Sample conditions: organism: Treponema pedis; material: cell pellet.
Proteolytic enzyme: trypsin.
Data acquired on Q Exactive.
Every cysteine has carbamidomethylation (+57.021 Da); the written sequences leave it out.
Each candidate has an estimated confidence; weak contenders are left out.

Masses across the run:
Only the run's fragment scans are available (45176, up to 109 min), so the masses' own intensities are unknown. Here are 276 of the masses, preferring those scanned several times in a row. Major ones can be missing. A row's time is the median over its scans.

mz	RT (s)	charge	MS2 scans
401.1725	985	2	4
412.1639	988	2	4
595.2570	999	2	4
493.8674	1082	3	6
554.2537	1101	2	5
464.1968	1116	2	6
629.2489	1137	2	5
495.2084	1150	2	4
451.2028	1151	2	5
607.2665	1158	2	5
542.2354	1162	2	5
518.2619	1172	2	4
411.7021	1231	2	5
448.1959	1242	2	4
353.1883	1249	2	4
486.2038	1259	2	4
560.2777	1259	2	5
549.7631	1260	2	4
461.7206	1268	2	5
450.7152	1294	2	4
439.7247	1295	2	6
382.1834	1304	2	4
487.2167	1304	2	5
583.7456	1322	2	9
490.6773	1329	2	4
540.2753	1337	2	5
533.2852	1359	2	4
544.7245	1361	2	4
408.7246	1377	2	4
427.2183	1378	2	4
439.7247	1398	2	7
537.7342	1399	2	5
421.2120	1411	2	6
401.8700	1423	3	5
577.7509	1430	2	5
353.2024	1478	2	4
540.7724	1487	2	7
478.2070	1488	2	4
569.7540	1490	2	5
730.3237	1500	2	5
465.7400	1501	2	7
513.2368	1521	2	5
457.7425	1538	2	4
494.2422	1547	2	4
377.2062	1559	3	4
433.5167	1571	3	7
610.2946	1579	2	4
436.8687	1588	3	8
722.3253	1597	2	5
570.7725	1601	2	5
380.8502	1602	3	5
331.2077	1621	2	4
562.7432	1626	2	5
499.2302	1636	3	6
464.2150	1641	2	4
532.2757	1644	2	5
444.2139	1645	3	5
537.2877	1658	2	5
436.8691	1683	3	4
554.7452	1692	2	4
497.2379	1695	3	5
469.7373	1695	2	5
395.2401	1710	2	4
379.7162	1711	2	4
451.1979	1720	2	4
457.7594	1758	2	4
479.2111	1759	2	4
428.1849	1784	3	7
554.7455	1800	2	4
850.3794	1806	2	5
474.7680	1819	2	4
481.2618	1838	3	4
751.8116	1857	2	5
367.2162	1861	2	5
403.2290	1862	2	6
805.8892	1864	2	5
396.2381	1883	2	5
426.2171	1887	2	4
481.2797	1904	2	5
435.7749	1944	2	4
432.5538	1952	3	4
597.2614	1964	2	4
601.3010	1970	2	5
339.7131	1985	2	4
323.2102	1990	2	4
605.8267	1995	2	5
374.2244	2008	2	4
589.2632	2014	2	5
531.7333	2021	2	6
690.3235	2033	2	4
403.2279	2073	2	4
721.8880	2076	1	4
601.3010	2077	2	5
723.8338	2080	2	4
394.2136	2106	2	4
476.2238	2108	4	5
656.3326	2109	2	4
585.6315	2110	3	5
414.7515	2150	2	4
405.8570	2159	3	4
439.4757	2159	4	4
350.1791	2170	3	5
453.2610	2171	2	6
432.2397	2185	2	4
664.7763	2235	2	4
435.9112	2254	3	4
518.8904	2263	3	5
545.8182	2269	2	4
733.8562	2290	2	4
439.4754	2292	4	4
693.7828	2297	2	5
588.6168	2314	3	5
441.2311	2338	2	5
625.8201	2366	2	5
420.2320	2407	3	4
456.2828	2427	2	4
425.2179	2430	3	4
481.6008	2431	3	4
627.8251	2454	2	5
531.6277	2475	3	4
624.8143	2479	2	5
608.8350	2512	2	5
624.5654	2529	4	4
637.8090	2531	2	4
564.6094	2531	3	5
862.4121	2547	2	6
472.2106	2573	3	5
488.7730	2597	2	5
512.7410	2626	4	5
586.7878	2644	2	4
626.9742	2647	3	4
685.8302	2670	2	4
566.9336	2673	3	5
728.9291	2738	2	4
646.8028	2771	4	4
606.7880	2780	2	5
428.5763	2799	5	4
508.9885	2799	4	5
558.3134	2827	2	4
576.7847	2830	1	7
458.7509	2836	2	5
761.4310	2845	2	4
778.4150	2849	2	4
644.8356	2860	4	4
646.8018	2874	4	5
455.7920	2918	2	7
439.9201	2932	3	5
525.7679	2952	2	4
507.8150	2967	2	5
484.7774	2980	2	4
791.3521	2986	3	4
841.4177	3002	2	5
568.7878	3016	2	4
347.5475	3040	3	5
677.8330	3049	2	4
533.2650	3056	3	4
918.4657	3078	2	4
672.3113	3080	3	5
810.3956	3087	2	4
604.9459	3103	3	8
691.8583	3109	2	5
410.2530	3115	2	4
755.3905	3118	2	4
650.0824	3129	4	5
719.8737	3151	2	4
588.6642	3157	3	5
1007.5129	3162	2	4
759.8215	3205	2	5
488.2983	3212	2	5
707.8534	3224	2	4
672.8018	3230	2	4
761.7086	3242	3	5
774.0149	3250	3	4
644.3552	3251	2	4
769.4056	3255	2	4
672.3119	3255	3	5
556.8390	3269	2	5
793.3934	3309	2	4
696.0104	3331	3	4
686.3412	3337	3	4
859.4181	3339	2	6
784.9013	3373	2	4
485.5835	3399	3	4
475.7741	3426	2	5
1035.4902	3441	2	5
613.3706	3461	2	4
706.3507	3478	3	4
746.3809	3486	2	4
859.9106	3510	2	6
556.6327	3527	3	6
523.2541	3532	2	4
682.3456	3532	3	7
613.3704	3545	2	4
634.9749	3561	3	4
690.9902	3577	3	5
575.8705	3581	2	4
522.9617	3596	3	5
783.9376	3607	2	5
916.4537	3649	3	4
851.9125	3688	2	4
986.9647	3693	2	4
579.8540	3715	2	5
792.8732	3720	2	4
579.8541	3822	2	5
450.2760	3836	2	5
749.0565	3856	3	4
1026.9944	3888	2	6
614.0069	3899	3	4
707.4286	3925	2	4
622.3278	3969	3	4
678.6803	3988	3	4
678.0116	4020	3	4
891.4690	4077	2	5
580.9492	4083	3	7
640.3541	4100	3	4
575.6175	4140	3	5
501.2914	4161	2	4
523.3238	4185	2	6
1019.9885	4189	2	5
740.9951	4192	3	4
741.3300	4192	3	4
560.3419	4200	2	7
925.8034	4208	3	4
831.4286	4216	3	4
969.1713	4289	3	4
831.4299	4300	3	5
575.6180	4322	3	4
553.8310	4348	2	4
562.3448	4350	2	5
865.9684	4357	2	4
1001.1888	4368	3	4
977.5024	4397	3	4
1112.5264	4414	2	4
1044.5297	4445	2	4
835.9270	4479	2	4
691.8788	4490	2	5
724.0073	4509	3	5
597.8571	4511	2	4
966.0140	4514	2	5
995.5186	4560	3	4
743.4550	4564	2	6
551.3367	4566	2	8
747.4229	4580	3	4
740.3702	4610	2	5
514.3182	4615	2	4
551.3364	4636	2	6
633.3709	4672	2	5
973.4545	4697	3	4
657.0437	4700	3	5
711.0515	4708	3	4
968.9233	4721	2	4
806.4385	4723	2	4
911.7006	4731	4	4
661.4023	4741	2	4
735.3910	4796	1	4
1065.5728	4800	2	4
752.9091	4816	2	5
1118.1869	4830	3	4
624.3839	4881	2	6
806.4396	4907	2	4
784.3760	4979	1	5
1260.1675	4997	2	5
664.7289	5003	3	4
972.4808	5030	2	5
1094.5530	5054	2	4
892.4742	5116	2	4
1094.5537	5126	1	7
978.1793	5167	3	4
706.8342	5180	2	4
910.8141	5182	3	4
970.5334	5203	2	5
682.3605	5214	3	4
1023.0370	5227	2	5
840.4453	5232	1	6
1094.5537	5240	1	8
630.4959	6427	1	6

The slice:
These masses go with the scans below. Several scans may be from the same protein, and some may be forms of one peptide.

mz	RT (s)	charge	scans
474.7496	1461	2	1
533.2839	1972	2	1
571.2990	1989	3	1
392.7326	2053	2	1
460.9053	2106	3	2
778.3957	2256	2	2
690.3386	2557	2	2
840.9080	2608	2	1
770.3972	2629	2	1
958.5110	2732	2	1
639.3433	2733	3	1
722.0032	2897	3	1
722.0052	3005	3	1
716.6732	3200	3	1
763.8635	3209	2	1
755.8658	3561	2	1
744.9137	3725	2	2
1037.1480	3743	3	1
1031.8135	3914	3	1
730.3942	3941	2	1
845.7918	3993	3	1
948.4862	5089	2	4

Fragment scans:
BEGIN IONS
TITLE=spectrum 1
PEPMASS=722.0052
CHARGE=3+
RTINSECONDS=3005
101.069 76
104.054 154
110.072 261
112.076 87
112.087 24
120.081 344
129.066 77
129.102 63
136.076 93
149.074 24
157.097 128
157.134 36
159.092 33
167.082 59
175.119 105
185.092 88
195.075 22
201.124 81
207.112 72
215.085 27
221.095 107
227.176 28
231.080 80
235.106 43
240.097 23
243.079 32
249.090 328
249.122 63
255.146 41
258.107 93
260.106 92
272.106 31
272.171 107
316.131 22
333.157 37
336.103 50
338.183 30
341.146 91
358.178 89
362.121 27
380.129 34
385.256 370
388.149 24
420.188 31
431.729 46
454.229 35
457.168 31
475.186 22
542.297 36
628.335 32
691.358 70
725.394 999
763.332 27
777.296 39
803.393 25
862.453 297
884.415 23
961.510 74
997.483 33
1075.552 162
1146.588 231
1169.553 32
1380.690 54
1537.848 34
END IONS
Interpreted peaks: [(101.069, "imm Q"), (104.054, "imm M"), (110.072, "imm H"), (112.087, "imm R-NH3"), (120.081, "imm F"), (175.119, "y1"), (185.092, "b2-CH4SO"), (207.112, "FS-CO internal"), (221.095, "a2"), (231.080, "b2-H2O"), (235.106, "FS internal"), (240.097, "QE-H2O internal"), (249.090, "b2"), (255.146, "y2-NH3"), (258.107, "QE internal"), (260.106, "MQ internal"), (272.171, "y2"), (316.131, "b3-CH4SO"), (333.157, "FAN internal"), (341.146, "PQD internal"), (362.121, "b3-H2O"), (380.129, "b3"), (385.256, "y3"), (420.188, "SFAN internal"), (431.729, "y7^2"), (454.229, "PQDL internal"), (628.335, "y5"), (725.394, "y6"), (862.453, "y7"), (884.415, "y15-NH3^2"), (961.510, "y8"), (1075.552, "y9"), (1146.588, "y10"), (1380.690, "y12")]
Best match: M(+15.99)TMQEFSFANVHPQDLPR (probable)
Protein: Carbon starvation protein CstA (TPE_1676, S6A0F6, Treponema pedis)

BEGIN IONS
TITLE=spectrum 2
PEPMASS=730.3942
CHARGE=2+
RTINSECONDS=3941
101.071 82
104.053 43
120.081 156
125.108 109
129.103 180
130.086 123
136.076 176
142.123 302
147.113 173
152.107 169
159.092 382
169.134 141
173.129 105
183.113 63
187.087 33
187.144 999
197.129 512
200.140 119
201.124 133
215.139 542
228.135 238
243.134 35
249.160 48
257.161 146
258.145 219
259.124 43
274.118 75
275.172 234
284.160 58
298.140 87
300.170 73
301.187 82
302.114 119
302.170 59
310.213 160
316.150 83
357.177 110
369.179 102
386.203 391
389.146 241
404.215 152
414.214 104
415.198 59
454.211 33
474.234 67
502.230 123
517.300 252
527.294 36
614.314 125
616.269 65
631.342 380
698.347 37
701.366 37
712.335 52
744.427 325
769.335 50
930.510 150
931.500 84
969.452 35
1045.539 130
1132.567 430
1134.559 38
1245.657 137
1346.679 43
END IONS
Interpreted peaks: [(101.071, "imm Q"), (129.103, "y1-H2O"), (130.086, "y1-NH3"), (147.113, "y1"), (159.092, "imm W"), (173.129, "LS-CO internal"), (183.113, "LS-H2O internal"), (187.144, "a2"), (197.129, "b2-H2O"), (200.140, "LN-CO internal"), (201.124, "LS internal"), (215.139, "b2"), (228.135, "LN internal"), (243.134, "IE internal"), (257.161, "y2-H2O"), (258.145, "y2-NH3"), (274.118, "DW-CO internal"), (275.172, "y2"), (284.160, "TLS-H2O internal"), (298.140, "LSD-H2O internal"), (300.170, "WL internal"), (302.114, "DW internal"), (302.170, "TLS internal"), (310.213, "b3-H2O"), (316.150, "LSD internal"), (357.177, "NIE internal"), (386.203, "y3-H2O"), (389.146, "SDW internal"), (404.215, "y3"), (414.214, "WLN internal"), (415.198, "DWL internal"), (502.230, "LSDW internal"), (517.300, "y4"), (614.314, "y5-NH3"), (631.342, "y5"), (698.347, "b6-H2O"), (744.427, "y6"), (930.510, "y7"), (1045.539, "y8"), (1132.567, "y9"), (1245.657, "y10")]
Best match: LTLSDWLNIEQK (secure)
Protein: Carbon starvation protein CstA (TPE_1676, S6A0F6, Treponema pedis)

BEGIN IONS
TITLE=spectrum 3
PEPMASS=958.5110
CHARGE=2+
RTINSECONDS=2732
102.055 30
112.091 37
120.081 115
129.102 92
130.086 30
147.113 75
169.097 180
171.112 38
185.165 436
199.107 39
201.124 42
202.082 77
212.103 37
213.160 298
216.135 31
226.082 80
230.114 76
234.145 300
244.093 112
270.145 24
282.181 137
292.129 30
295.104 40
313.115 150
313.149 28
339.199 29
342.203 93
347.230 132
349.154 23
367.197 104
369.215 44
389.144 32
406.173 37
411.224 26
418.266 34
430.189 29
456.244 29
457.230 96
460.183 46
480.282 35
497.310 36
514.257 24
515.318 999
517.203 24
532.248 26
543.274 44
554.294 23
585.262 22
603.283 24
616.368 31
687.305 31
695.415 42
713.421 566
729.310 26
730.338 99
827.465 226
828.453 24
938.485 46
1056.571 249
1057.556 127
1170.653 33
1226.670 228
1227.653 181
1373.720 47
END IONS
Interpreted peaks: [(102.055, "imm E"), (120.081, "imm F"), (129.102, "y1-H2O"), (130.086, "y1-NH3"), (147.113, "y1"), (169.097, "PA internal"), (171.112, "GI internal"), (185.165, "a2"), (199.107, "PT internal"), (201.124, "IS internal"), (202.082, "NS internal"), (212.103, "NP internal"), (213.160, "b2"), (216.135, "y2-H2O"), (226.082, "EN-H2O internal"), (230.114, "TQ internal"), (234.145, "y2"), (244.093, "EN internal"), (270.145, "TPA internal"), (282.181, "PAI internal"), (292.129, "SFG internal"), (313.149, "NPT internal"), (342.203, "b3"), (347.230, "y3"), (349.154, "NSF internal"), (367.197, "PTPA internal"), (369.215, "PAIS internal"), (406.173, "NSFG internal"), (418.266, "y4"), (456.244, "b4"), (480.282, "PTPAI internal"), (497.310, "y5-H2O"), (515.318, "y5"), (543.274, "b5"), (616.368, "y6"), (695.415, "y7-H2O"), (713.421, "y7"), (730.338, "b7-NH3"), (827.465, "y8"), (938.485, "y9-NH3"), (1056.571, "y10"), (1226.670, "y12")]
Best match: IVENSFGITQNPTPAISK (secure)
Protein: Carbon starvation protein CstA (TPE_1676, S6A0F6, Treponema pedis)

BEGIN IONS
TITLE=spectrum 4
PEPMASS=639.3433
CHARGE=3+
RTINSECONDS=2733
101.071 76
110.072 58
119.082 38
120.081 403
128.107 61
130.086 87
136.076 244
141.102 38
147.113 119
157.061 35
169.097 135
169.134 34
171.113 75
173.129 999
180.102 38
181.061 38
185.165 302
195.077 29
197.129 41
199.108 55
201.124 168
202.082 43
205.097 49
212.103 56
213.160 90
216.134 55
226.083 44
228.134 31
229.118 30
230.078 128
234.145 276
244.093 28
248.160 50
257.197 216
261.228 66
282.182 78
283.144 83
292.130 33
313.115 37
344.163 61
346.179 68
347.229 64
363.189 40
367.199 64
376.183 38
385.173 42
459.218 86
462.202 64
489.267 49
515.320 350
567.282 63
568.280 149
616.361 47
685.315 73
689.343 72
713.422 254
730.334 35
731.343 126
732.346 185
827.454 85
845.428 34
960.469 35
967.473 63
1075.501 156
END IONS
Same neutral mass as scan 3, at another charge and at about the same time. Recurring here: scan 3's b2, y1, y2, y3, y5, y6, y7 and y8.
Interpreted peaks: [(101.071, "imm Q"), (120.081, "imm F"), (130.086, "y1-NH3"), (147.113, "y1"), (185.165, "a2"), (201.124, "y4-NH3^2"), (213.160, "b2"), (216.134, "y2-H2O"), (234.145, "y2"), (282.182, "PAI internal"), (292.130, "SFG internal"), (347.229, "y3"), (367.199, "PTPA internal"), (515.320, "y5"), (616.361, "y6"), (713.422, "y7"), (730.334, "b7-NH3"), (827.454, "y8")]
Best match: IVENSFGITQNPTPAISK (probable)
Protein: Carbon starvation protein CstA (TPE_1676, S6A0F6, Treponema pedis)

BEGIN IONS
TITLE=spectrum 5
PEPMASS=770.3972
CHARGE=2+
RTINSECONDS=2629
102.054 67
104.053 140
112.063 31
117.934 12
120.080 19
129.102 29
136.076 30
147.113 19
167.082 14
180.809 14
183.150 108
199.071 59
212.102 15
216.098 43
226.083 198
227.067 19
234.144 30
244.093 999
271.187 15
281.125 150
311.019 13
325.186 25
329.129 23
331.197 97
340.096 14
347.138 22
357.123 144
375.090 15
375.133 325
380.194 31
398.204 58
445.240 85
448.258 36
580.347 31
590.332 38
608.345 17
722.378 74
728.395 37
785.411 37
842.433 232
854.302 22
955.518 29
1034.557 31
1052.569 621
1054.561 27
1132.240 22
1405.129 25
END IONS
Interpreted peaks: [(102.054, "a1"), (104.053, "imm M"), (129.102, "y1-H2O"), (147.113, "y1"), (212.102, "NP internal"), (216.098, "a2"), (226.083, "b2-H2O"), (227.067, "b2-NH3"), (234.144, "y2"), (244.093, "b2"), (325.186, "PIGG internal"), (331.197, "y3"), (347.138, "a3"), (357.123, "b3-H2O"), (375.133, "b3"), (398.204, "PSVN internal"), (445.240, "y4"), (728.395, "y7"), (785.411, "y8"), (842.433, "y9"), (955.518, "y10"), (1034.557, "y11-H2O"), (1052.569, "y11")]
Best match: ENMIPIGGPSVNPSK (secure)
Protein: V-type ATP synthase beta chain (atpB, S5ZNT7, Treponema pedis)

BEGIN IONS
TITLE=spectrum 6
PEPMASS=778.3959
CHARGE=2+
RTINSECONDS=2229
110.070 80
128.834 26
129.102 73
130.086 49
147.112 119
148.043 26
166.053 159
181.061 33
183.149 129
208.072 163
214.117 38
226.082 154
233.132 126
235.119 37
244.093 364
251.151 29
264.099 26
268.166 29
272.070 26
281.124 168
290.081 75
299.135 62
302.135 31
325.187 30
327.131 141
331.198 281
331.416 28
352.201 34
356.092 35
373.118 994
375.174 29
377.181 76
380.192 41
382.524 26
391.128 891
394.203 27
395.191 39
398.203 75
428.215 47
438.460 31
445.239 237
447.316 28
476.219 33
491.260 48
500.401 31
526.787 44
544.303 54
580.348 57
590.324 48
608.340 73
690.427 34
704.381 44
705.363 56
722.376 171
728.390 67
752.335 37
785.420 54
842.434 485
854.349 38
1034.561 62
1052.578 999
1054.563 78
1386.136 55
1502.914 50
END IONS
Relative to scan 5, this peptide measures about 16.00 Da heavier. Shared peaks include that scan's b2, y1, y3, y4, y7, y8, y9 and y11. Moved by the same mass: scan 5's b3 to 391.128.
Interpreted peaks: [(129.102, "y1-H2O"), (130.086, "y1-NH3"), (147.112, "y1"), (214.117, "VN internal"), (226.082, "b2-H2O"), (244.093, "b2"), (268.166, "PIG internal"), (281.124, "NPS-H2O internal"), (299.135, "NPS internal"), (325.187, "PIGG internal"), (327.131, "b3-CH4SO"), (331.198, "y3"), (373.118, "b3-H2O"), (391.128, "b3"), (398.203, "PSVN internal"), (428.215, "y4-NH3"), (445.239, "y4"), (526.787, "y11^2"), (544.303, "y5"), (705.363, "y14-NH3^2"), (728.390, "y7"), (785.420, "y8"), (842.434, "y9"), (1034.561, "y11-H2O"), (1052.578, "y11")]
Best match: ENM(+15.99)IPIGGPSVNPSK (secure)
Protein: V-type ATP synthase beta chain (atpB, S5ZNT7, Treponema pedis)

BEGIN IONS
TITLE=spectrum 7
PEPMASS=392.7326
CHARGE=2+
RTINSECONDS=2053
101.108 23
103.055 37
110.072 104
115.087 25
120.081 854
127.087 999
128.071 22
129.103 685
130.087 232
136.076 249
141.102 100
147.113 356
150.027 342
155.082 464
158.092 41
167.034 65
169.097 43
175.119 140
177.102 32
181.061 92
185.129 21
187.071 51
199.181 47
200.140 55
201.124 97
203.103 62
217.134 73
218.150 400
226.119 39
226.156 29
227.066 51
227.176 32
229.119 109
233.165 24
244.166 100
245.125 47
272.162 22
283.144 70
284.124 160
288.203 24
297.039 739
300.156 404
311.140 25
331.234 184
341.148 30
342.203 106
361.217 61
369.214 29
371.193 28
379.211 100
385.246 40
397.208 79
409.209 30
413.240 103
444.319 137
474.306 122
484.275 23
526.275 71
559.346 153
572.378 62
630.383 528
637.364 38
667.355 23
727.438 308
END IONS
Interpreted peaks: [(101.108, "imm K"), (127.087, "a2"), (129.103, "y1-H2O"), (130.087, "y1-NH3"), (147.113, "y1"), (155.082, "b2"), (200.140, "y2-H2O"), (201.124, "y2-NH3"), (218.150, "y2"), (226.119, "b3"), (284.124, "PAD internal"), (300.156, "ADL internal"), (331.234, "y3"), (341.148, "b4"), (342.203, "DLL internal"), (397.208, "PADL internal"), (413.240, "ADLL internal"), (444.319, "y4"), (559.346, "y5"), (630.383, "y6"), (727.438, "y7")]
Best match: GPADLLAK (secure)
Protein: Carbon starvation protein CstA (TPE_1676, S6A0F6, Treponema pedis)

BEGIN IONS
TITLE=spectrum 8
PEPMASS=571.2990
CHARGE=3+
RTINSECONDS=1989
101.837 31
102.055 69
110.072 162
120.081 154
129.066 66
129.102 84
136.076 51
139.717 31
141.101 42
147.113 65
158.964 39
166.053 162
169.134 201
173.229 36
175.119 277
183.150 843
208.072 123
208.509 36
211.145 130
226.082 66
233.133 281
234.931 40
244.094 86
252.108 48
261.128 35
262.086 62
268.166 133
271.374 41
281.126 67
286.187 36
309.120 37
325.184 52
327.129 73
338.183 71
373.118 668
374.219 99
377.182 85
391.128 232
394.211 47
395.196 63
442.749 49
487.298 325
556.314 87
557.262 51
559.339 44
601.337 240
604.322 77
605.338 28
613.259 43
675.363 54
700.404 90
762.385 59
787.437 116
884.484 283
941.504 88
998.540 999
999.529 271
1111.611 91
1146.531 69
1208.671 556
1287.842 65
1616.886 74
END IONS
Compared with scan 6, this peptide measures about 156.10 Da heavier. The peaks in common include scan 6's b2 and b3. Moved by the same mass: that scan's y3 to 487.298 (y4 here), y4 to 601.337 (y5 here), y5 to 700.404 (y6 here), y7 to 884.484 (y8 here), y8 to 941.504 (y9 here).
Interpreted peaks: [(102.055, "a1"), (175.119, "y1"), (183.150, "IP-CO internal"), (211.145, "IP internal"), (226.082, "b2-H2O"), (233.133, "M(+15.99)I-CO internal"), (244.094, "b2"), (261.128, "M(+15.99)I internal"), (262.086, "NM(+15.99) internal"), (268.166, "PIG internal"), (286.187, "y2-NH3"), (325.184, "PIGG internal"), (327.129, "b3-CH4SO"), (373.118, "b3-H2O"), (391.128, "b3"), (442.749, "y8^2"), (487.298, "y4"), (556.314, "y11^2"), (601.337, "y5"), (700.404, "y6"), (787.437, "y7"), (884.484, "y8"), (941.504, "y9"), (998.540, "y10"), (1111.611, "y11"), (1208.671, "y12")]
Best match: ENM(+15.99)IPIGGPSVNPSKR (secure)
Protein: V-type ATP synthase beta chain (atpB, S5ZNT7, Treponema pedis)

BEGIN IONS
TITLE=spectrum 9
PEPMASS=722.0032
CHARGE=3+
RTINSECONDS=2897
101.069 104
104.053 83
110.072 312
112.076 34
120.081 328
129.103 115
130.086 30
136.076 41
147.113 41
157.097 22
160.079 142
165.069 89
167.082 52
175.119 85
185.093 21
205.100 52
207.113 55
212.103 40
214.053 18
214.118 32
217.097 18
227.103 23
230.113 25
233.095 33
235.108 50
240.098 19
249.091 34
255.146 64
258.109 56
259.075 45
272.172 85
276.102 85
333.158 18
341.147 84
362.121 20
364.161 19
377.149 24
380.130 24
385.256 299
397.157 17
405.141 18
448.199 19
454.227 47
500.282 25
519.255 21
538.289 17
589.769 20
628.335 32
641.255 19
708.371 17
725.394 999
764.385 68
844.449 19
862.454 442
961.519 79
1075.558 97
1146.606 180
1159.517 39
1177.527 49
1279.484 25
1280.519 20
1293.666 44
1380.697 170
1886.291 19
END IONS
Same precursor as scan 1, but 2 min earlier. A modification may sit on another residue here, which would move the fragments between the two sites. The peaks in common include scan 1's y3, y5, y6, y7, y8, y9, y10 and y12.
Interpreted peaks: [(101.069, "imm Q"), (104.053, "imm M"), (110.072, "imm H"), (120.081, "imm F"), (175.119, "y1"), (205.100, "a2"), (207.113, "FS-CO internal"), (214.118, "NV internal"), (217.097, "FS-H2O internal"), (230.113, "QE-CO internal"), (233.095, "b2"), (235.108, "FS internal"), (240.098, "QE-H2O internal"), (249.091, "TM(+15.99) internal"), (255.146, "y2-NH3"), (258.109, "QE internal"), (272.172, "y2"), (276.102, "M(+15.99)Q internal"), (333.158, "FAN internal"), (341.147, "PQD internal"), (362.121, "b3-H2O"), (377.149, "TM(+15.99)Q internal"), (380.130, "b3"), (385.256, "y3"), (405.141, "M(+15.99)QE internal"), (454.227, "PQDL internal"), (500.282, "y4"), (538.289, "y9^2"), (628.335, "y5"), (708.371, "y6-NH3"), (725.394, "y6"), (764.385, "y13^2"), (844.449, "y7-H2O"), (862.454, "y7"), (961.519, "y8"), (1075.558, "y9"), (1146.606, "y10"), (1293.666, "y11"), (1380.697, "y12")]
Best match: MTM(+15.99)QEFSFANVHPQDLPR (favoured); alternatively M(+15.99)TMQEFSFANVHPQDLPR (outside chance)
Protein: Carbon starvation protein CstA (TPE_1676, S6A0F6, Treponema pedis)

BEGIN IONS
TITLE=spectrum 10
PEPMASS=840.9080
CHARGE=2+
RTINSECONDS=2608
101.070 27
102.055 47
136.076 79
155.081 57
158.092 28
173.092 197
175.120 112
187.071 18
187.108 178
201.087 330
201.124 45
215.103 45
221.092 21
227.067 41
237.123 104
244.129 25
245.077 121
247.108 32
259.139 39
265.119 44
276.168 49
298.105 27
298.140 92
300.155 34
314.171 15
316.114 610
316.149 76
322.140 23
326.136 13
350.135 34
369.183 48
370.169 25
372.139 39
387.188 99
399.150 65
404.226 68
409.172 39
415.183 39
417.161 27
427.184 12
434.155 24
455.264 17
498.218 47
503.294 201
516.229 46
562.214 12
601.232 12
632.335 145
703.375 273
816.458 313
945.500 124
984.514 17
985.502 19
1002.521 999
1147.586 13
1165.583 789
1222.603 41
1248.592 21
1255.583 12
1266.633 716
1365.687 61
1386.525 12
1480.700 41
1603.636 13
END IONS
Interpreted peaks: [(101.070, "imm Q"), (102.055, "imm E"), (136.076, "imm Y"), (158.092, "y1-NH3"), (173.092, "a2"), (175.120, "y1"), (187.071, "GE internal"), (187.108, "DV-CO internal"), (201.087, "b2"), (201.124, "VT internal"), (215.103, "DV internal"), (221.092, "YG internal"), (227.067, "ED-H2O internal"), (237.123, "TY-CO internal"), (245.077, "ED internal"), (247.108, "TY-H2O internal"), (259.139, "y2-NH3"), (265.119, "TY internal"), (276.168, "y2"), (298.105, "b3-H2O"), (298.140, "DVT-H2O internal"), (300.155, "GEL internal"), (314.171, "ELA internal"), (316.114, "b3"), (316.149, "DVT internal"), (322.140, "TYG internal"), (350.135, "YGE internal"), (387.188, "a4"), (404.226, "y3"), (415.183, "b4"), (498.218, "b5-H2O"), (503.294, "y4"), (516.229, "b5"), (632.335, "y5"), (703.375, "y6"), (816.458, "y7"), (945.500, "y8"), (984.514, "y9-H2O"), (985.502, "y9-NH3"), (1002.521, "y9"), (1165.583, "y10"), (1266.633, "y11")]
Best match: AEDVTYGELAEVQTR (secure)
Protein: V-type ATP synthase beta chain (atpB, S5ZNT7, Treponema pedis)

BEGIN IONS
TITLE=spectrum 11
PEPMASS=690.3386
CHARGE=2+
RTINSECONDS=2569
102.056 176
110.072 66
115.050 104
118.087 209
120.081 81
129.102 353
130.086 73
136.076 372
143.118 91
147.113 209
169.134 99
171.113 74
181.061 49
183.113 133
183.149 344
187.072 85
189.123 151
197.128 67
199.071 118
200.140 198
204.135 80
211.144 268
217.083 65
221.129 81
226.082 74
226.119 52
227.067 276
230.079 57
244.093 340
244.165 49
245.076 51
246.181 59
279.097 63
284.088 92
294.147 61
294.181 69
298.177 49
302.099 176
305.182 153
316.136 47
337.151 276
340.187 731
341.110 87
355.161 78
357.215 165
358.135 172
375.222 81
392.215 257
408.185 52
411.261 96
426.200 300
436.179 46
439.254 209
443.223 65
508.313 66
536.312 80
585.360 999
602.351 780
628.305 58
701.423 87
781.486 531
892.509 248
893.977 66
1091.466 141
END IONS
Interpreted peaks: [(102.056, "a1"), (129.102, "y1-H2O"), (130.086, "y1-NH3"), (136.076, "imm Y"), (147.113, "y1"), (204.135, "y2"), (217.083, "a2"), (227.067, "b2-H2O"), (245.076, "b2"), (284.088, "b3-H2O"), (298.177, "PLS internal"), (302.099, "b3"), (305.182, "y3"), (392.215, "y4"), (602.351, "y6"), (701.423, "y7")]
Best match: EDGVDYVPLSTGK (secure)
Protein: Carbon starvation protein CstA (TPE_1676, S6A0F6, Treponema pedis)
Likely co-fragmented peptide: GGENIEPVPIEVK (2+), giving b2 115.050, b3 244.093, y2 246.181, b4 358.135, y3 375.222, y5 585.360, y7 781.486

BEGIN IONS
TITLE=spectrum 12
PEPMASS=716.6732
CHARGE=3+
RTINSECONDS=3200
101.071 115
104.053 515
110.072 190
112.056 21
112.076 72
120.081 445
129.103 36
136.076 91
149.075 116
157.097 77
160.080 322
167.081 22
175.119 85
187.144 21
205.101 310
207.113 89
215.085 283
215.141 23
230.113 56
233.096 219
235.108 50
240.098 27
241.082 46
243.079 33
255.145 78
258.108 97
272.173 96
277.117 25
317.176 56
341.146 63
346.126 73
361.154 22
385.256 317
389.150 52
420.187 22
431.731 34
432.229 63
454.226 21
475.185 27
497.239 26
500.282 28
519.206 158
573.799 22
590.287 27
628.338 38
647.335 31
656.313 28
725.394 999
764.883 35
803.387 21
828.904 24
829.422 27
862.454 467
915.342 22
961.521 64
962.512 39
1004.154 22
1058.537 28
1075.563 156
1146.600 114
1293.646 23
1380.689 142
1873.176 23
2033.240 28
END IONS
Against scan 1, the neutral mass is about 16.00 Da lighter. Shared peaks include scan 1's y5, y6, y7, y7^2, y8, y9, y10 and y12. Shifted by that mass: scan 1's b2 to 233.096.
Interpreted peaks: [(101.071, "imm Q"), (104.053, "imm M"), (110.072, "imm H"), (120.081, "imm F"), (175.119, "y1"), (205.101, "a2"), (207.113, "FS-CO internal"), (215.085, "b2-H2O"), (230.113, "QE-CO internal"), (233.096, "b2"), (235.108, "FS internal"), (240.098, "QE-H2O internal"), (255.145, "y2-NH3"), (258.108, "QE internal"), (272.173, "y2"), (277.117, "EF internal"), (341.146, "PQD internal"), (346.126, "b3-H2O"), (361.154, "TMQ internal"), (385.256, "y3"), (389.150, "MQE internal"), (420.187, "SFAN internal"), (431.731, "y7^2"), (454.226, "PQDL internal"), (500.282, "y4"), (573.799, "y10^2"), (628.338, "y5"), (647.335, "y11^2"), (725.394, "y6"), (828.904, "y14^2"), (862.454, "y7"), (961.521, "y8"), (1058.537, "y9-NH3"), (1075.563, "y9"), (1146.600, "y10"), (1380.689, "y12")]
Best match: MTMQEFSFANVHPQDLPR (secure)
Protein: Carbon starvation protein CstA (TPE_1676, S6A0F6, Treponema pedis)

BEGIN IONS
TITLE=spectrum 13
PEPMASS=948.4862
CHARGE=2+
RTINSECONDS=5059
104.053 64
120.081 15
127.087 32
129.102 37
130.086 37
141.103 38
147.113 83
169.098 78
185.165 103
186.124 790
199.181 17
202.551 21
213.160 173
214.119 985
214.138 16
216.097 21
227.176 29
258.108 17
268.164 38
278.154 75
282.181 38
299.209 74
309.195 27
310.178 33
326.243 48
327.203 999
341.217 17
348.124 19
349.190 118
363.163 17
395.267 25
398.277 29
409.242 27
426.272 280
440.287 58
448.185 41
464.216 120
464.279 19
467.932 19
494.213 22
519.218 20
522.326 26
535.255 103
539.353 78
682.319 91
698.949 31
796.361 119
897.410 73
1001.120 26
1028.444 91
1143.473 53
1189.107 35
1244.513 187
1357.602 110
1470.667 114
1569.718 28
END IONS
Interpreted peaks: [(104.053, "imm M"), (120.081, "imm F"), (129.102, "y1-H2O"), (130.086, "y1-NH3"), (147.113, "y1"), (185.165, "VL-CO internal"), (186.124, "a2"), (199.181, "LL-CO internal"), (213.160, "VL internal"), (214.119, "b2"), (216.097, "TN internal"), (227.176, "LL internal"), (258.108, "ADA internal"), (278.154, "y2"), (299.209, "a3"), (309.195, "b3-H2O"), (310.178, "b3-NH3"), (326.243, "LVL internal"), (327.203, "b3"), (348.124, "TDM internal"), (349.190, "y3"), (363.163, "TNF internal"), (398.277, "a4"), (409.242, "b4-NH3"), (426.272, "b4"), (448.185, "NFAD internal"), (464.216, "y4"), (522.326, "b5-NH3"), (535.255, "y5"), (539.353, "b5"), (682.319, "y6"), (796.361, "y7"), (897.410, "y8"), (1028.444, "y9"), (1143.473, "y10"), (1244.513, "y11"), (1357.602, "y12")]
Best match: NVLVLLTDMTNFADAMK (secure)
Protein: V-type ATP synthase beta chain (atpB, S5ZNT7, Treponema pedis)

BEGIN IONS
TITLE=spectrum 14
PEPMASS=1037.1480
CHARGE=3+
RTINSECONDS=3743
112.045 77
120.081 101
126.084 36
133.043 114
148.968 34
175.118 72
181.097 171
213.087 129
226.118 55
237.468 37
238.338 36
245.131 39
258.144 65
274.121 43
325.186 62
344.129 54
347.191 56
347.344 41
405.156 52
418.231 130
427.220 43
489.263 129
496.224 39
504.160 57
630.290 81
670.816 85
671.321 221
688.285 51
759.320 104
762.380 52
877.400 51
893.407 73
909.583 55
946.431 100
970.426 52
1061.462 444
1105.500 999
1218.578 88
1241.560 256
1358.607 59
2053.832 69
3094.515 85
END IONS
Interpreted peaks: [(120.081, "imm F"), (133.043, "imm C(cam)"), (213.087, "DP internal"), (245.131, "y5^2"), (258.144, "y2-H2O"), (274.121, "CL internal"), (347.191, "y3"), (418.231, "y4"), (489.263, "y5"), (496.224, "y9-NH3^2"), (630.290, "b12^2"), (670.816, "b13-H2O^2"), (762.380, "y7"), (893.407, "y8"), (946.431, "b9"), (1061.462, "b10"), (1105.500, "y10"), (1218.578, "y11"), (1241.560, "b12-H2O"), (1358.607, "b13")]
Best match: TAM(+15.99)FVHTAADPTVECLMIPDMCLAAAEK (probable)
Protein: V-type ATP synthase beta chain (atpB, S5ZNT7, Treponema pedis)

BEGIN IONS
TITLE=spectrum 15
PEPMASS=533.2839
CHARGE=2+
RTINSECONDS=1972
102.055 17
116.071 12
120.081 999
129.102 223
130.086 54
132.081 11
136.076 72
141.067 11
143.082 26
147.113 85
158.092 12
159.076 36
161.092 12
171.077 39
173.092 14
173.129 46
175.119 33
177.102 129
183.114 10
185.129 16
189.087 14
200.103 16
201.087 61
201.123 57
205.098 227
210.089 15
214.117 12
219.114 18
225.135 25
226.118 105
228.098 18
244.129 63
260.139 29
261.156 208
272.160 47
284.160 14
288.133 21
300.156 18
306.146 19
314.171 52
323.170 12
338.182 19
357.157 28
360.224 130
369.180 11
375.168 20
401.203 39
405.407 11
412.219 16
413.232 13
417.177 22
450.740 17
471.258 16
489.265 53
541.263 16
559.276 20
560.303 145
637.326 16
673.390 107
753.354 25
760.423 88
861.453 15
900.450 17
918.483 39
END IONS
Interpreted peaks: [(102.055, "imm E"), (120.081, "imm F"), (129.102, "y1-H2O"), (130.086, "y1-NH3"), (141.067, "GT-H2O internal"), (147.113, "y1"), (159.076, "GT internal"), (161.092, "TS-CO internal"), (171.077, "TS-H2O internal"), (173.092, "AE-CO internal"), (173.129, "SL-CO internal"), (177.102, "a2"), (183.114, "SL-H2O internal"), (185.129, "LA internal"), (189.087, "TS internal"), (201.087, "AE internal"), (201.123, "SL internal"), (205.098, "b2"), (214.117, "VN internal"), (244.129, "y2-NH3"), (261.156, "y2"), (272.160, "SLA internal"), (288.133, "b3-H2O"), (300.156, "AEV internal"), (306.146, "b3"), (314.171, "LAE internal"), (360.224, "y3"), (375.168, "b4-H2O"), (401.203, "SLAE internal"), (450.740, "y9-H2O^2"), (471.258, "y4-H2O"), (489.265, "y4"), (560.303, "y5"), (673.390, "y6"), (760.423, "y7"), (918.483, "y9")]
Best match: FGTSLAEVNK (secure)
Protein: V-type ATP synthase beta chain (atpB, S5ZNT7, Treponema pedis)

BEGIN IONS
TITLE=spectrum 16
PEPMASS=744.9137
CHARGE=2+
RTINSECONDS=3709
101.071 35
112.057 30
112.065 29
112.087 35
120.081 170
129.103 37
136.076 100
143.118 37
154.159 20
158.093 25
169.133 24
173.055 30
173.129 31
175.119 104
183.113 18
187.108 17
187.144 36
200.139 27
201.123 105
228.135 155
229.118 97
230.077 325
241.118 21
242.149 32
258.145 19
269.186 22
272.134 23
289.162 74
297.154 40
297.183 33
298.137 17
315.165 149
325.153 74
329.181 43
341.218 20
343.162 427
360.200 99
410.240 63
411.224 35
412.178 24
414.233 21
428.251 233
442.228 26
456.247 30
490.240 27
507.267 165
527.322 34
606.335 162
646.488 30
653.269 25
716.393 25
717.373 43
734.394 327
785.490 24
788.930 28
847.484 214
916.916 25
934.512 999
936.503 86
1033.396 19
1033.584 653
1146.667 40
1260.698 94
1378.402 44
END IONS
Interpreted peaks: [(101.071, "imm Q"), (112.087, "imm R-NH3"), (120.081, "imm F"), (158.093, "y1-NH3"), (173.055, "DG internal"), (175.119, "y1"), (187.108, "VS internal"), (200.139, "QV-CO internal"), (201.123, "a2"), (228.135, "QV internal"), (229.118, "b2"), (230.077, "DGG internal"), (242.149, "LQ internal"), (258.145, "a3"), (272.134, "y3-NH3"), (289.162, "y3"), (315.165, "a4"), (325.153, "b4-H2O"), (329.181, "SLQ internal"), (341.218, "LQV internal"), (343.162, "b4"), (360.200, "y4"), (428.251, "a5"), (456.247, "b5"), (490.240, "y5-NH3"), (507.267, "y5"), (606.335, "y6"), (717.373, "y7-NH3"), (734.394, "y7"), (847.484, "y8"), (934.512, "y9"), (1033.584, "y10"), (1146.667, "y11"), (1260.698, "y13")]
Best match: LDGGLVSLQVFAGGR (secure)
Protein: V-type ATP synthase beta chain (atpB, S5ZNT7, Treponema pedis)

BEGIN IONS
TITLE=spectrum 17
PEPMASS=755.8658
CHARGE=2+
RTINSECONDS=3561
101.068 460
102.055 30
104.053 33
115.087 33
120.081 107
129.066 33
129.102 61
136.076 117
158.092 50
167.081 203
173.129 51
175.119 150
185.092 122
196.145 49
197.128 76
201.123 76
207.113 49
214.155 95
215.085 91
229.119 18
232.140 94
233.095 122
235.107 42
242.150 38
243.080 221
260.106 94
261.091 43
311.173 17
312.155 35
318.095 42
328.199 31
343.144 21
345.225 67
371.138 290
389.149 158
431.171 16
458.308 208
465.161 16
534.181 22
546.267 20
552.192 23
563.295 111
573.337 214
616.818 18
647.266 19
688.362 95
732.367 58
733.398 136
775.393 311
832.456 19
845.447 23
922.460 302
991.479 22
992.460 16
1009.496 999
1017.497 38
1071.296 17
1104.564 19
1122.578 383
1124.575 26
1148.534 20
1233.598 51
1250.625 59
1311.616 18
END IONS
Interpreted peaks: [(102.055, "a1"), (104.053, "imm M"), (120.081, "imm F"), (158.092, "y1-NH3"), (173.129, "IS-CO internal"), (175.119, "y1"), (201.123, "IS internal"), (207.113, "SF-CO internal"), (214.155, "QI-CO internal"), (229.119, "DI internal"), (232.140, "y2"), (233.095, "a2"), (235.107, "SF internal"), (242.150, "QI internal"), (243.080, "b2-H2O"), (260.106, "MQ internal"), (261.091, "b2"), (318.095, "SDD internal"), (328.199, "y3-NH3"), (345.225, "y3"), (371.138, "b3-H2O"), (389.149, "b3"), (458.308, "y4"), (465.161, "FSDD internal"), (573.337, "y5"), (616.818, "y11-H2O^2"), (688.362, "y6"), (775.393, "y7"), (922.460, "y8"), (991.479, "y9-H2O"), (992.460, "y9-NH3"), (1009.496, "y9"), (1104.564, "y10-H2O"), (1122.578, "y10"), (1233.598, "y11-NH3"), (1250.625, "y11")]
Best match: EMQISFSDDILGR (secure)
Protein: V-type ATP synthase beta chain (atpB, S5ZNT7, Treponema pedis)

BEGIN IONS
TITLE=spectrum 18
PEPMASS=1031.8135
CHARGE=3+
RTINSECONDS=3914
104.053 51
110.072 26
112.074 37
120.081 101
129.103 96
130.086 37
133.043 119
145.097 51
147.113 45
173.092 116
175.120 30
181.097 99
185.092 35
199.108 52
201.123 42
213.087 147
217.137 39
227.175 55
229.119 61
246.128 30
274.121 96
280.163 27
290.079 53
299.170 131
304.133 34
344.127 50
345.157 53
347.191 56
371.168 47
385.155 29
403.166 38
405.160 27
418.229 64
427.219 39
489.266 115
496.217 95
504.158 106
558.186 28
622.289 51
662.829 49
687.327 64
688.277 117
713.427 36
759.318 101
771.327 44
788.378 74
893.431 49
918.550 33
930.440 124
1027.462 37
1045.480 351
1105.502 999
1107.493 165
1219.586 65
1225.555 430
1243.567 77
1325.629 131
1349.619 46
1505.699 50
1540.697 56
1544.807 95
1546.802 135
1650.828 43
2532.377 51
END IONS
Against scan 14, the neutral mass is about 16.00 Da lighter. Recurring here: scan 14's y3, y4, y5 and y10. Moved by the same mass, divided by the ion's charge: scan 14's b9 to 930.440, b10 to 1045.480, b12^2 to 622.289.
Interpreted peaks: [(104.053, "imm M"), (110.072, "imm H"), (120.081, "imm F"), (129.103, "y1-H2O"), (130.086, "y1-NH3"), (133.043, "imm C(cam)"), (145.097, "a2"), (147.113, "y1"), (173.092, "b2"), (181.097, "PT-H2O internal"), (185.092, "DP-CO internal"), (199.108, "PT internal"), (201.123, "TV internal"), (213.087, "DP internal"), (229.119, "VE internal"), (246.128, "CL-CO internal"), (274.121, "CL internal"), (290.079, "EC internal"), (304.133, "b3"), (344.127, "PDM internal"), (345.157, "CLA internal"), (347.191, "y3"), (385.155, "ECL-H2O internal"), (403.166, "ECL internal"), (405.160, "CLM internal"), (418.229, "y4"), (427.219, "PTVE internal"), (489.266, "y5"), (496.217, "y9-NH3^2"), (504.158, "PDMC internal"), (622.289, "b12^2"), (662.829, "b13-H2O^2"), (687.327, "b6"), (688.277, "PDMCLA internal"), (788.378, "b7"), (893.431, "y8"), (930.440, "b9"), (1027.462, "b10-H2O"), (1045.480, "b10"), (1105.502, "y10"), (1225.555, "b12-H2O"), (1243.567, "b12"), (1349.619, "y12")]
Best match: TAMFVHTAADPTVECLMIPDMCLAAAEK (secure)
Protein: V-type ATP synthase beta chain (atpB, S5ZNT7, Treponema pedis)

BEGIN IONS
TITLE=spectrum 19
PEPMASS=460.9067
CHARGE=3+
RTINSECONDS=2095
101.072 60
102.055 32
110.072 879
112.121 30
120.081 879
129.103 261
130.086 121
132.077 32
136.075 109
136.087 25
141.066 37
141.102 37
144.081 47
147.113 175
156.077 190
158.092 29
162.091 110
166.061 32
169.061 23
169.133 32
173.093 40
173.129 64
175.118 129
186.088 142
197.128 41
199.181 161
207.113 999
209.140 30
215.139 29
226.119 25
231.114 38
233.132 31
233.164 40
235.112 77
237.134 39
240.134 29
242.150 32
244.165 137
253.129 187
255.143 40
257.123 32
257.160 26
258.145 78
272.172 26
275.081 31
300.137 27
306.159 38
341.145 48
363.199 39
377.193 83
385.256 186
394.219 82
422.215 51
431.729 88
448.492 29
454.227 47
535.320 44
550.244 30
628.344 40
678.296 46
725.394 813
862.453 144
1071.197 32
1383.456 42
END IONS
Relative to scan 12, this peptide measures about 767.30 Da lighter. Recurring here: that scan's y1, y2, y3, y5, y6, y7 and y7^2.
Interpreted peaks: [(101.072, "imm Q"), (110.072, "imm H"), (120.081, "imm F"), (158.092, "y1-NH3"), (175.118, "y1"), (186.088, "AN internal"), (207.113, "a2"), (209.140, "VH-CO internal"), (226.119, "PQ internal"), (235.112, "b2"), (237.134, "VH internal"), (255.143, "y2-NH3"), (272.172, "y2"), (306.159, "y5-NH3^2"), (341.145, "PQD internal"), (363.199, "y6^2"), (377.193, "b7^2"), (385.256, "y3"), (422.215, "ANVH internal"), (431.729, "y7^2"), (454.227, "PQDL internal"), (628.344, "y5"), (725.394, "y6"), (862.453, "y7")]
Best match: SFANVHPQDLPR (secure)
Protein: Carbon starvation protein CstA (TPE_1676, S6A0F6, Treponema pedis)

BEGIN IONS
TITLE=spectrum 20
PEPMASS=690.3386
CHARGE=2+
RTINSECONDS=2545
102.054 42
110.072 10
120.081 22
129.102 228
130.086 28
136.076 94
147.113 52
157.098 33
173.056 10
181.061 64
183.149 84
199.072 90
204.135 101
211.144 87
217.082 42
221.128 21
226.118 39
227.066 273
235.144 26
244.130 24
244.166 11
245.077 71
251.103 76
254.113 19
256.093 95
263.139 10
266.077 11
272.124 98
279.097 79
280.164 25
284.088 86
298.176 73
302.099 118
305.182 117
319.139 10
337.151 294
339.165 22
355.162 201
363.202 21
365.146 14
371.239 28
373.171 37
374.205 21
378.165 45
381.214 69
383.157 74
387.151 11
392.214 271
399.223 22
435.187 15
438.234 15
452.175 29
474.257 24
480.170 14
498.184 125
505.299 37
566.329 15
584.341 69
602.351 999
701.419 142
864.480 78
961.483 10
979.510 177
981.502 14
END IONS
The same precursor as scan 11 and at about the same time. Shared peaks include scan 11's b2, b3, y1, y2, y3, y4, y6 and y7.
Interpreted peaks: [(102.054, "a1"), (129.102, "y1-H2O"), (130.086, "y1-NH3"), (136.076, "imm Y"), (147.113, "y1"), (157.098, "GV internal"), (173.056, "DG internal"), (183.149, "PL-CO internal"), (204.135, "y2"), (211.144, "PL internal"), (217.082, "a2"), (227.066, "b2-H2O"), (235.144, "YV-CO internal"), (245.077, "b2"), (251.103, "DY-CO internal"), (263.139, "YV internal"), (272.124, "DGV internal"), (279.097, "DY internal"), (280.164, "PLS-H2O internal"), (284.088, "b3-H2O"), (298.176, "PLS internal"), (302.099, "b3"), (305.182, "y3"), (374.205, "y4-H2O"), (378.165, "VDY internal"), (383.157, "b4-H2O"), (387.151, "DGVD internal"), (392.214, "y4"), (399.223, "PLST internal"), (435.187, "GVDY internal"), (498.184, "b5-H2O"), (505.299, "y5"), (584.341, "y6-H2O"), (602.351, "y6"), (701.419, "y7"), (864.480, "y8"), (979.510, "y9")]
Best match: EDGVDYVPLSTGK (secure)
Protein: Carbon starvation protein CstA (TPE_1676, S6A0F6, Treponema pedis)

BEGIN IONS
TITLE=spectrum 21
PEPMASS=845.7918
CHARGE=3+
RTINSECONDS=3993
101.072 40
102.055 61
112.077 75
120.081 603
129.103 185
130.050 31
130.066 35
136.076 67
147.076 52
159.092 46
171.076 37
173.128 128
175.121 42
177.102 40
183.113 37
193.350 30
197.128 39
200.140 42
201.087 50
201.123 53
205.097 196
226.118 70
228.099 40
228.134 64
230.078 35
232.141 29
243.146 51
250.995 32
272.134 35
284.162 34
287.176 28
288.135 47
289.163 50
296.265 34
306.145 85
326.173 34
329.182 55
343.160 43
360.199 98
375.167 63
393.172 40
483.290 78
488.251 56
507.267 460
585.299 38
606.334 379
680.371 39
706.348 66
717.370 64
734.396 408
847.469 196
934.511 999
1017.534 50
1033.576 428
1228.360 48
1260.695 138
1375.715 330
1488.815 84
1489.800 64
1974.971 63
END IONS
Compared with scan 16, the neutral mass is about 1046.54 Da heavier. Shared peaks include that scan's y4, y5, y6, y7, y8, y9, y10 and y13.
Interpreted peaks: [(101.072, "imm Q"), (102.055, "imm E"), (120.081, "imm F"), (173.128, "SL-CO internal"), (175.121, "y1"), (177.102, "a2"), (183.113, "SL-H2O internal"), (200.140, "QV-CO internal"), (201.087, "AE internal"), (201.123, "SL internal"), (205.097, "b2"), (228.134, "QV internal"), (230.078, "DGG internal"), (232.141, "y2"), (243.146, "NK internal"), (272.134, "y3-NH3"), (288.135, "b3-H2O"), (289.163, "y3"), (306.145, "b3"), (329.182, "SLQ internal"), (343.160, "EVN internal"), (360.199, "y4"), (375.167, "b4-H2O"), (393.172, "b4"), (488.251, "b5-H2O"), (507.267, "y5"), (606.334, "y6"), (706.348, "b7"), (717.370, "y7-NH3"), (734.396, "y7"), (847.469, "y8"), (934.511, "y9"), (1033.576, "y10"), (1260.695, "y13"), (1375.715, "y14"), (1488.815, "y15")]
Best match: FGTSLAEVNKLDGGLVSLQVFAGGR (secure)
Protein: V-type ATP synthase beta chain (atpB, S5ZNT7, Treponema pedis)

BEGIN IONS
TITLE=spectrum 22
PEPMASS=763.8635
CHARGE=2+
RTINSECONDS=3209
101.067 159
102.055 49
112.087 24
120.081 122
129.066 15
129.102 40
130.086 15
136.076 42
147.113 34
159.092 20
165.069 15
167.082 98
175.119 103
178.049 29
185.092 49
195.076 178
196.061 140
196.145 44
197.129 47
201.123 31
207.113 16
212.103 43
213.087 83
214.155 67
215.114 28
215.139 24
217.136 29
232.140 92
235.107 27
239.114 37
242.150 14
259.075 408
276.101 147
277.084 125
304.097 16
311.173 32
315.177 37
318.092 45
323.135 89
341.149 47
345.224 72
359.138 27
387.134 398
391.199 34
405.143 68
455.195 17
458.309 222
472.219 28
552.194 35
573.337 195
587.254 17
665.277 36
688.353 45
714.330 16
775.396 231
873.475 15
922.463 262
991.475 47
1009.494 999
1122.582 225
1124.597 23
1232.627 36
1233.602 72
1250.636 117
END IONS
Compared with scan 17, this peptide measures about 16.00 Da heavier. The peaks in common include that scan's y3, y4, y5, y7, y8, y9, y10 and y11. Moved by the same mass: that scan's b2 to 277.084, b3 to 405.143.
Interpreted peaks: [(102.055, "a1"), (112.087, "imm R-NH3"), (120.081, "imm F"), (175.119, "y1"), (201.123, "IS internal"), (207.113, "SF-CO internal"), (213.087, "b2-CH4SO"), (214.155, "QI-CO internal"), (215.114, "y2-NH3"), (232.140, "y2"), (235.107, "SF internal"), (242.150, "QI internal"), (259.075, "b2-H2O"), (276.101, "M(+15.99)Q internal"), (277.084, "b2"), (318.092, "SDD internal"), (345.224, "y3"), (387.134, "b3-H2O"), (405.143, "b3"), (458.309, "y4"), (573.337, "y5"), (587.254, "b5-H2O"), (775.396, "y7"), (922.463, "y8"), (991.475, "y9-H2O"), (1009.494, "y9"), (1122.582, "y10"), (1232.627, "y11-H2O"), (1233.602, "y11-NH3"), (1250.636, "y11")]
Best match: EM(+15.99)QISFSDDILGR (secure)
Protein: V-type ATP synthase beta chain (atpB, S5ZNT7, Treponema pedis)

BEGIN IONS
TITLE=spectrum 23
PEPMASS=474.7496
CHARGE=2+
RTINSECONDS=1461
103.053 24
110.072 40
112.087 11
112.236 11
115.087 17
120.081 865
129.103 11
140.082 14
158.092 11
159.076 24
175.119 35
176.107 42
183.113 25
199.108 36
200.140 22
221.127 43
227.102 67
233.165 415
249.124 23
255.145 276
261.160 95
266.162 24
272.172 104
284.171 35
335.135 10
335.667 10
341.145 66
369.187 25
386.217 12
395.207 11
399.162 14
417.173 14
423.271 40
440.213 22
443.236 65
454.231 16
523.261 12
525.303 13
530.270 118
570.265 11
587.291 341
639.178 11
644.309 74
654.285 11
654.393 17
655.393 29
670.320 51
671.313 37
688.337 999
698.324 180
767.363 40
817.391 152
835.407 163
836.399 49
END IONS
Interpreted peaks: [(112.087, "imm R-NH3"), (120.081, "imm F"), (158.092, "y1-NH3"), (159.076, "TG internal"), (175.119, "y1"), (221.127, "FT-CO internal"), (233.165, "a2"), (249.124, "FT internal"), (255.145, "y2-NH3"), (261.160, "b2"), (272.172, "y2"), (335.667, "y7-H2O^2"), (369.187, "y3-NH3"), (386.217, "y3"), (443.236, "y4"), (530.270, "y5"), (570.265, "y6-NH3"), (587.291, "y6"), (671.313, "y7-NH3"), (688.337, "y7"), (817.391, "y8-H2O"), (835.407, "y8")]
Best match: IFTGSGNPR (secure)
Protein: V-type ATP synthase beta chain (atpB, S5ZNT7, Treponema pedis)

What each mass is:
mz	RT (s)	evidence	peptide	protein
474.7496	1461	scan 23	IFTGSGNPR	atpB
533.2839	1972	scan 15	FGTSLAEVNK	atpB
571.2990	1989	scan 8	ENM(+15.99)IPIGGPSVNPSKR	atpB
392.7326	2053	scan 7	GPADLLAK	Carbon starvation protein CstA (S6A0F6)
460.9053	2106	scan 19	SFANVHPQDLPR	Carbon starvation protein CstA (S6A0F6)
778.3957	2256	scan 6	ENM(+15.99)IPIGGPSVNPSK	atpB
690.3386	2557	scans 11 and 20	EDGVDYVPLSTGK	Carbon starvation protein CstA (S6A0F6)
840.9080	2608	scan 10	AEDVTYGELAEVQTR	atpB
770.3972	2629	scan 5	ENMIPIGGPSVNPSK	atpB
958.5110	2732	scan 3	IVENSFGITQNPTPAISK	Carbon starvation protein CstA (S6A0F6)
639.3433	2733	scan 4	IVENSFGITQNPTPAISK	Carbon starvation protein CstA (S6A0F6)
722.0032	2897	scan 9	MTM(+15.99)QEFSFANVHPQDLPR (site uncertain)	Carbon starvation protein CstA (S6A0F6)
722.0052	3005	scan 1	M(+15.99)TMQEFSFANVHPQDLPR	Carbon starvation protein CstA (S6A0F6)
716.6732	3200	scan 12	MTMQEFSFANVHPQDLPR	Carbon starvation protein CstA (S6A0F6)
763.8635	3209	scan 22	EM(+15.99)QISFSDDILGR	atpB
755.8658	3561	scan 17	EMQISFSDDILGR	atpB
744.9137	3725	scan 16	LDGGLVSLQVFAGGR	atpB
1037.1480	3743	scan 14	TAM(+15.99)FVHTAADPTVECLMIPDMCLAAAEK	atpB
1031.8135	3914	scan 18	TAMFVHTAADPTVECLMIPDMCLAAAEK	atpB
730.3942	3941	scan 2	LTLSDWLNIEQK	Carbon starvation protein CstA (S6A0F6)
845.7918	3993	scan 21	FGTSLAEVNKLDGGLVSLQVFAGGR	atpB
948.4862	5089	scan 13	NVLVLLTDMTNFADAMK	atpB

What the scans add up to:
- Scans 1, 2, 3, 4, 7, 9, 11, 12, 19 and 20: 6 peptides of Carbon starvation protein CstA (TPE_1676, S6A0F6, Treponema pedis). These scans cover residues 21-51, 144-151, 213-230 and 347-358 of its 473 residues.
- Scans 5, 6, 8, 10, 13, 14, 15, 16, 17, 18, 21, 22 and 23: 10 peptides of V-type ATP synthase beta chain (atpB, S5ZNT7, Treponema pedis). These scans cover residues 20-59, 73-94, 102-117, 197-224 and 231-247 of its 431 residues.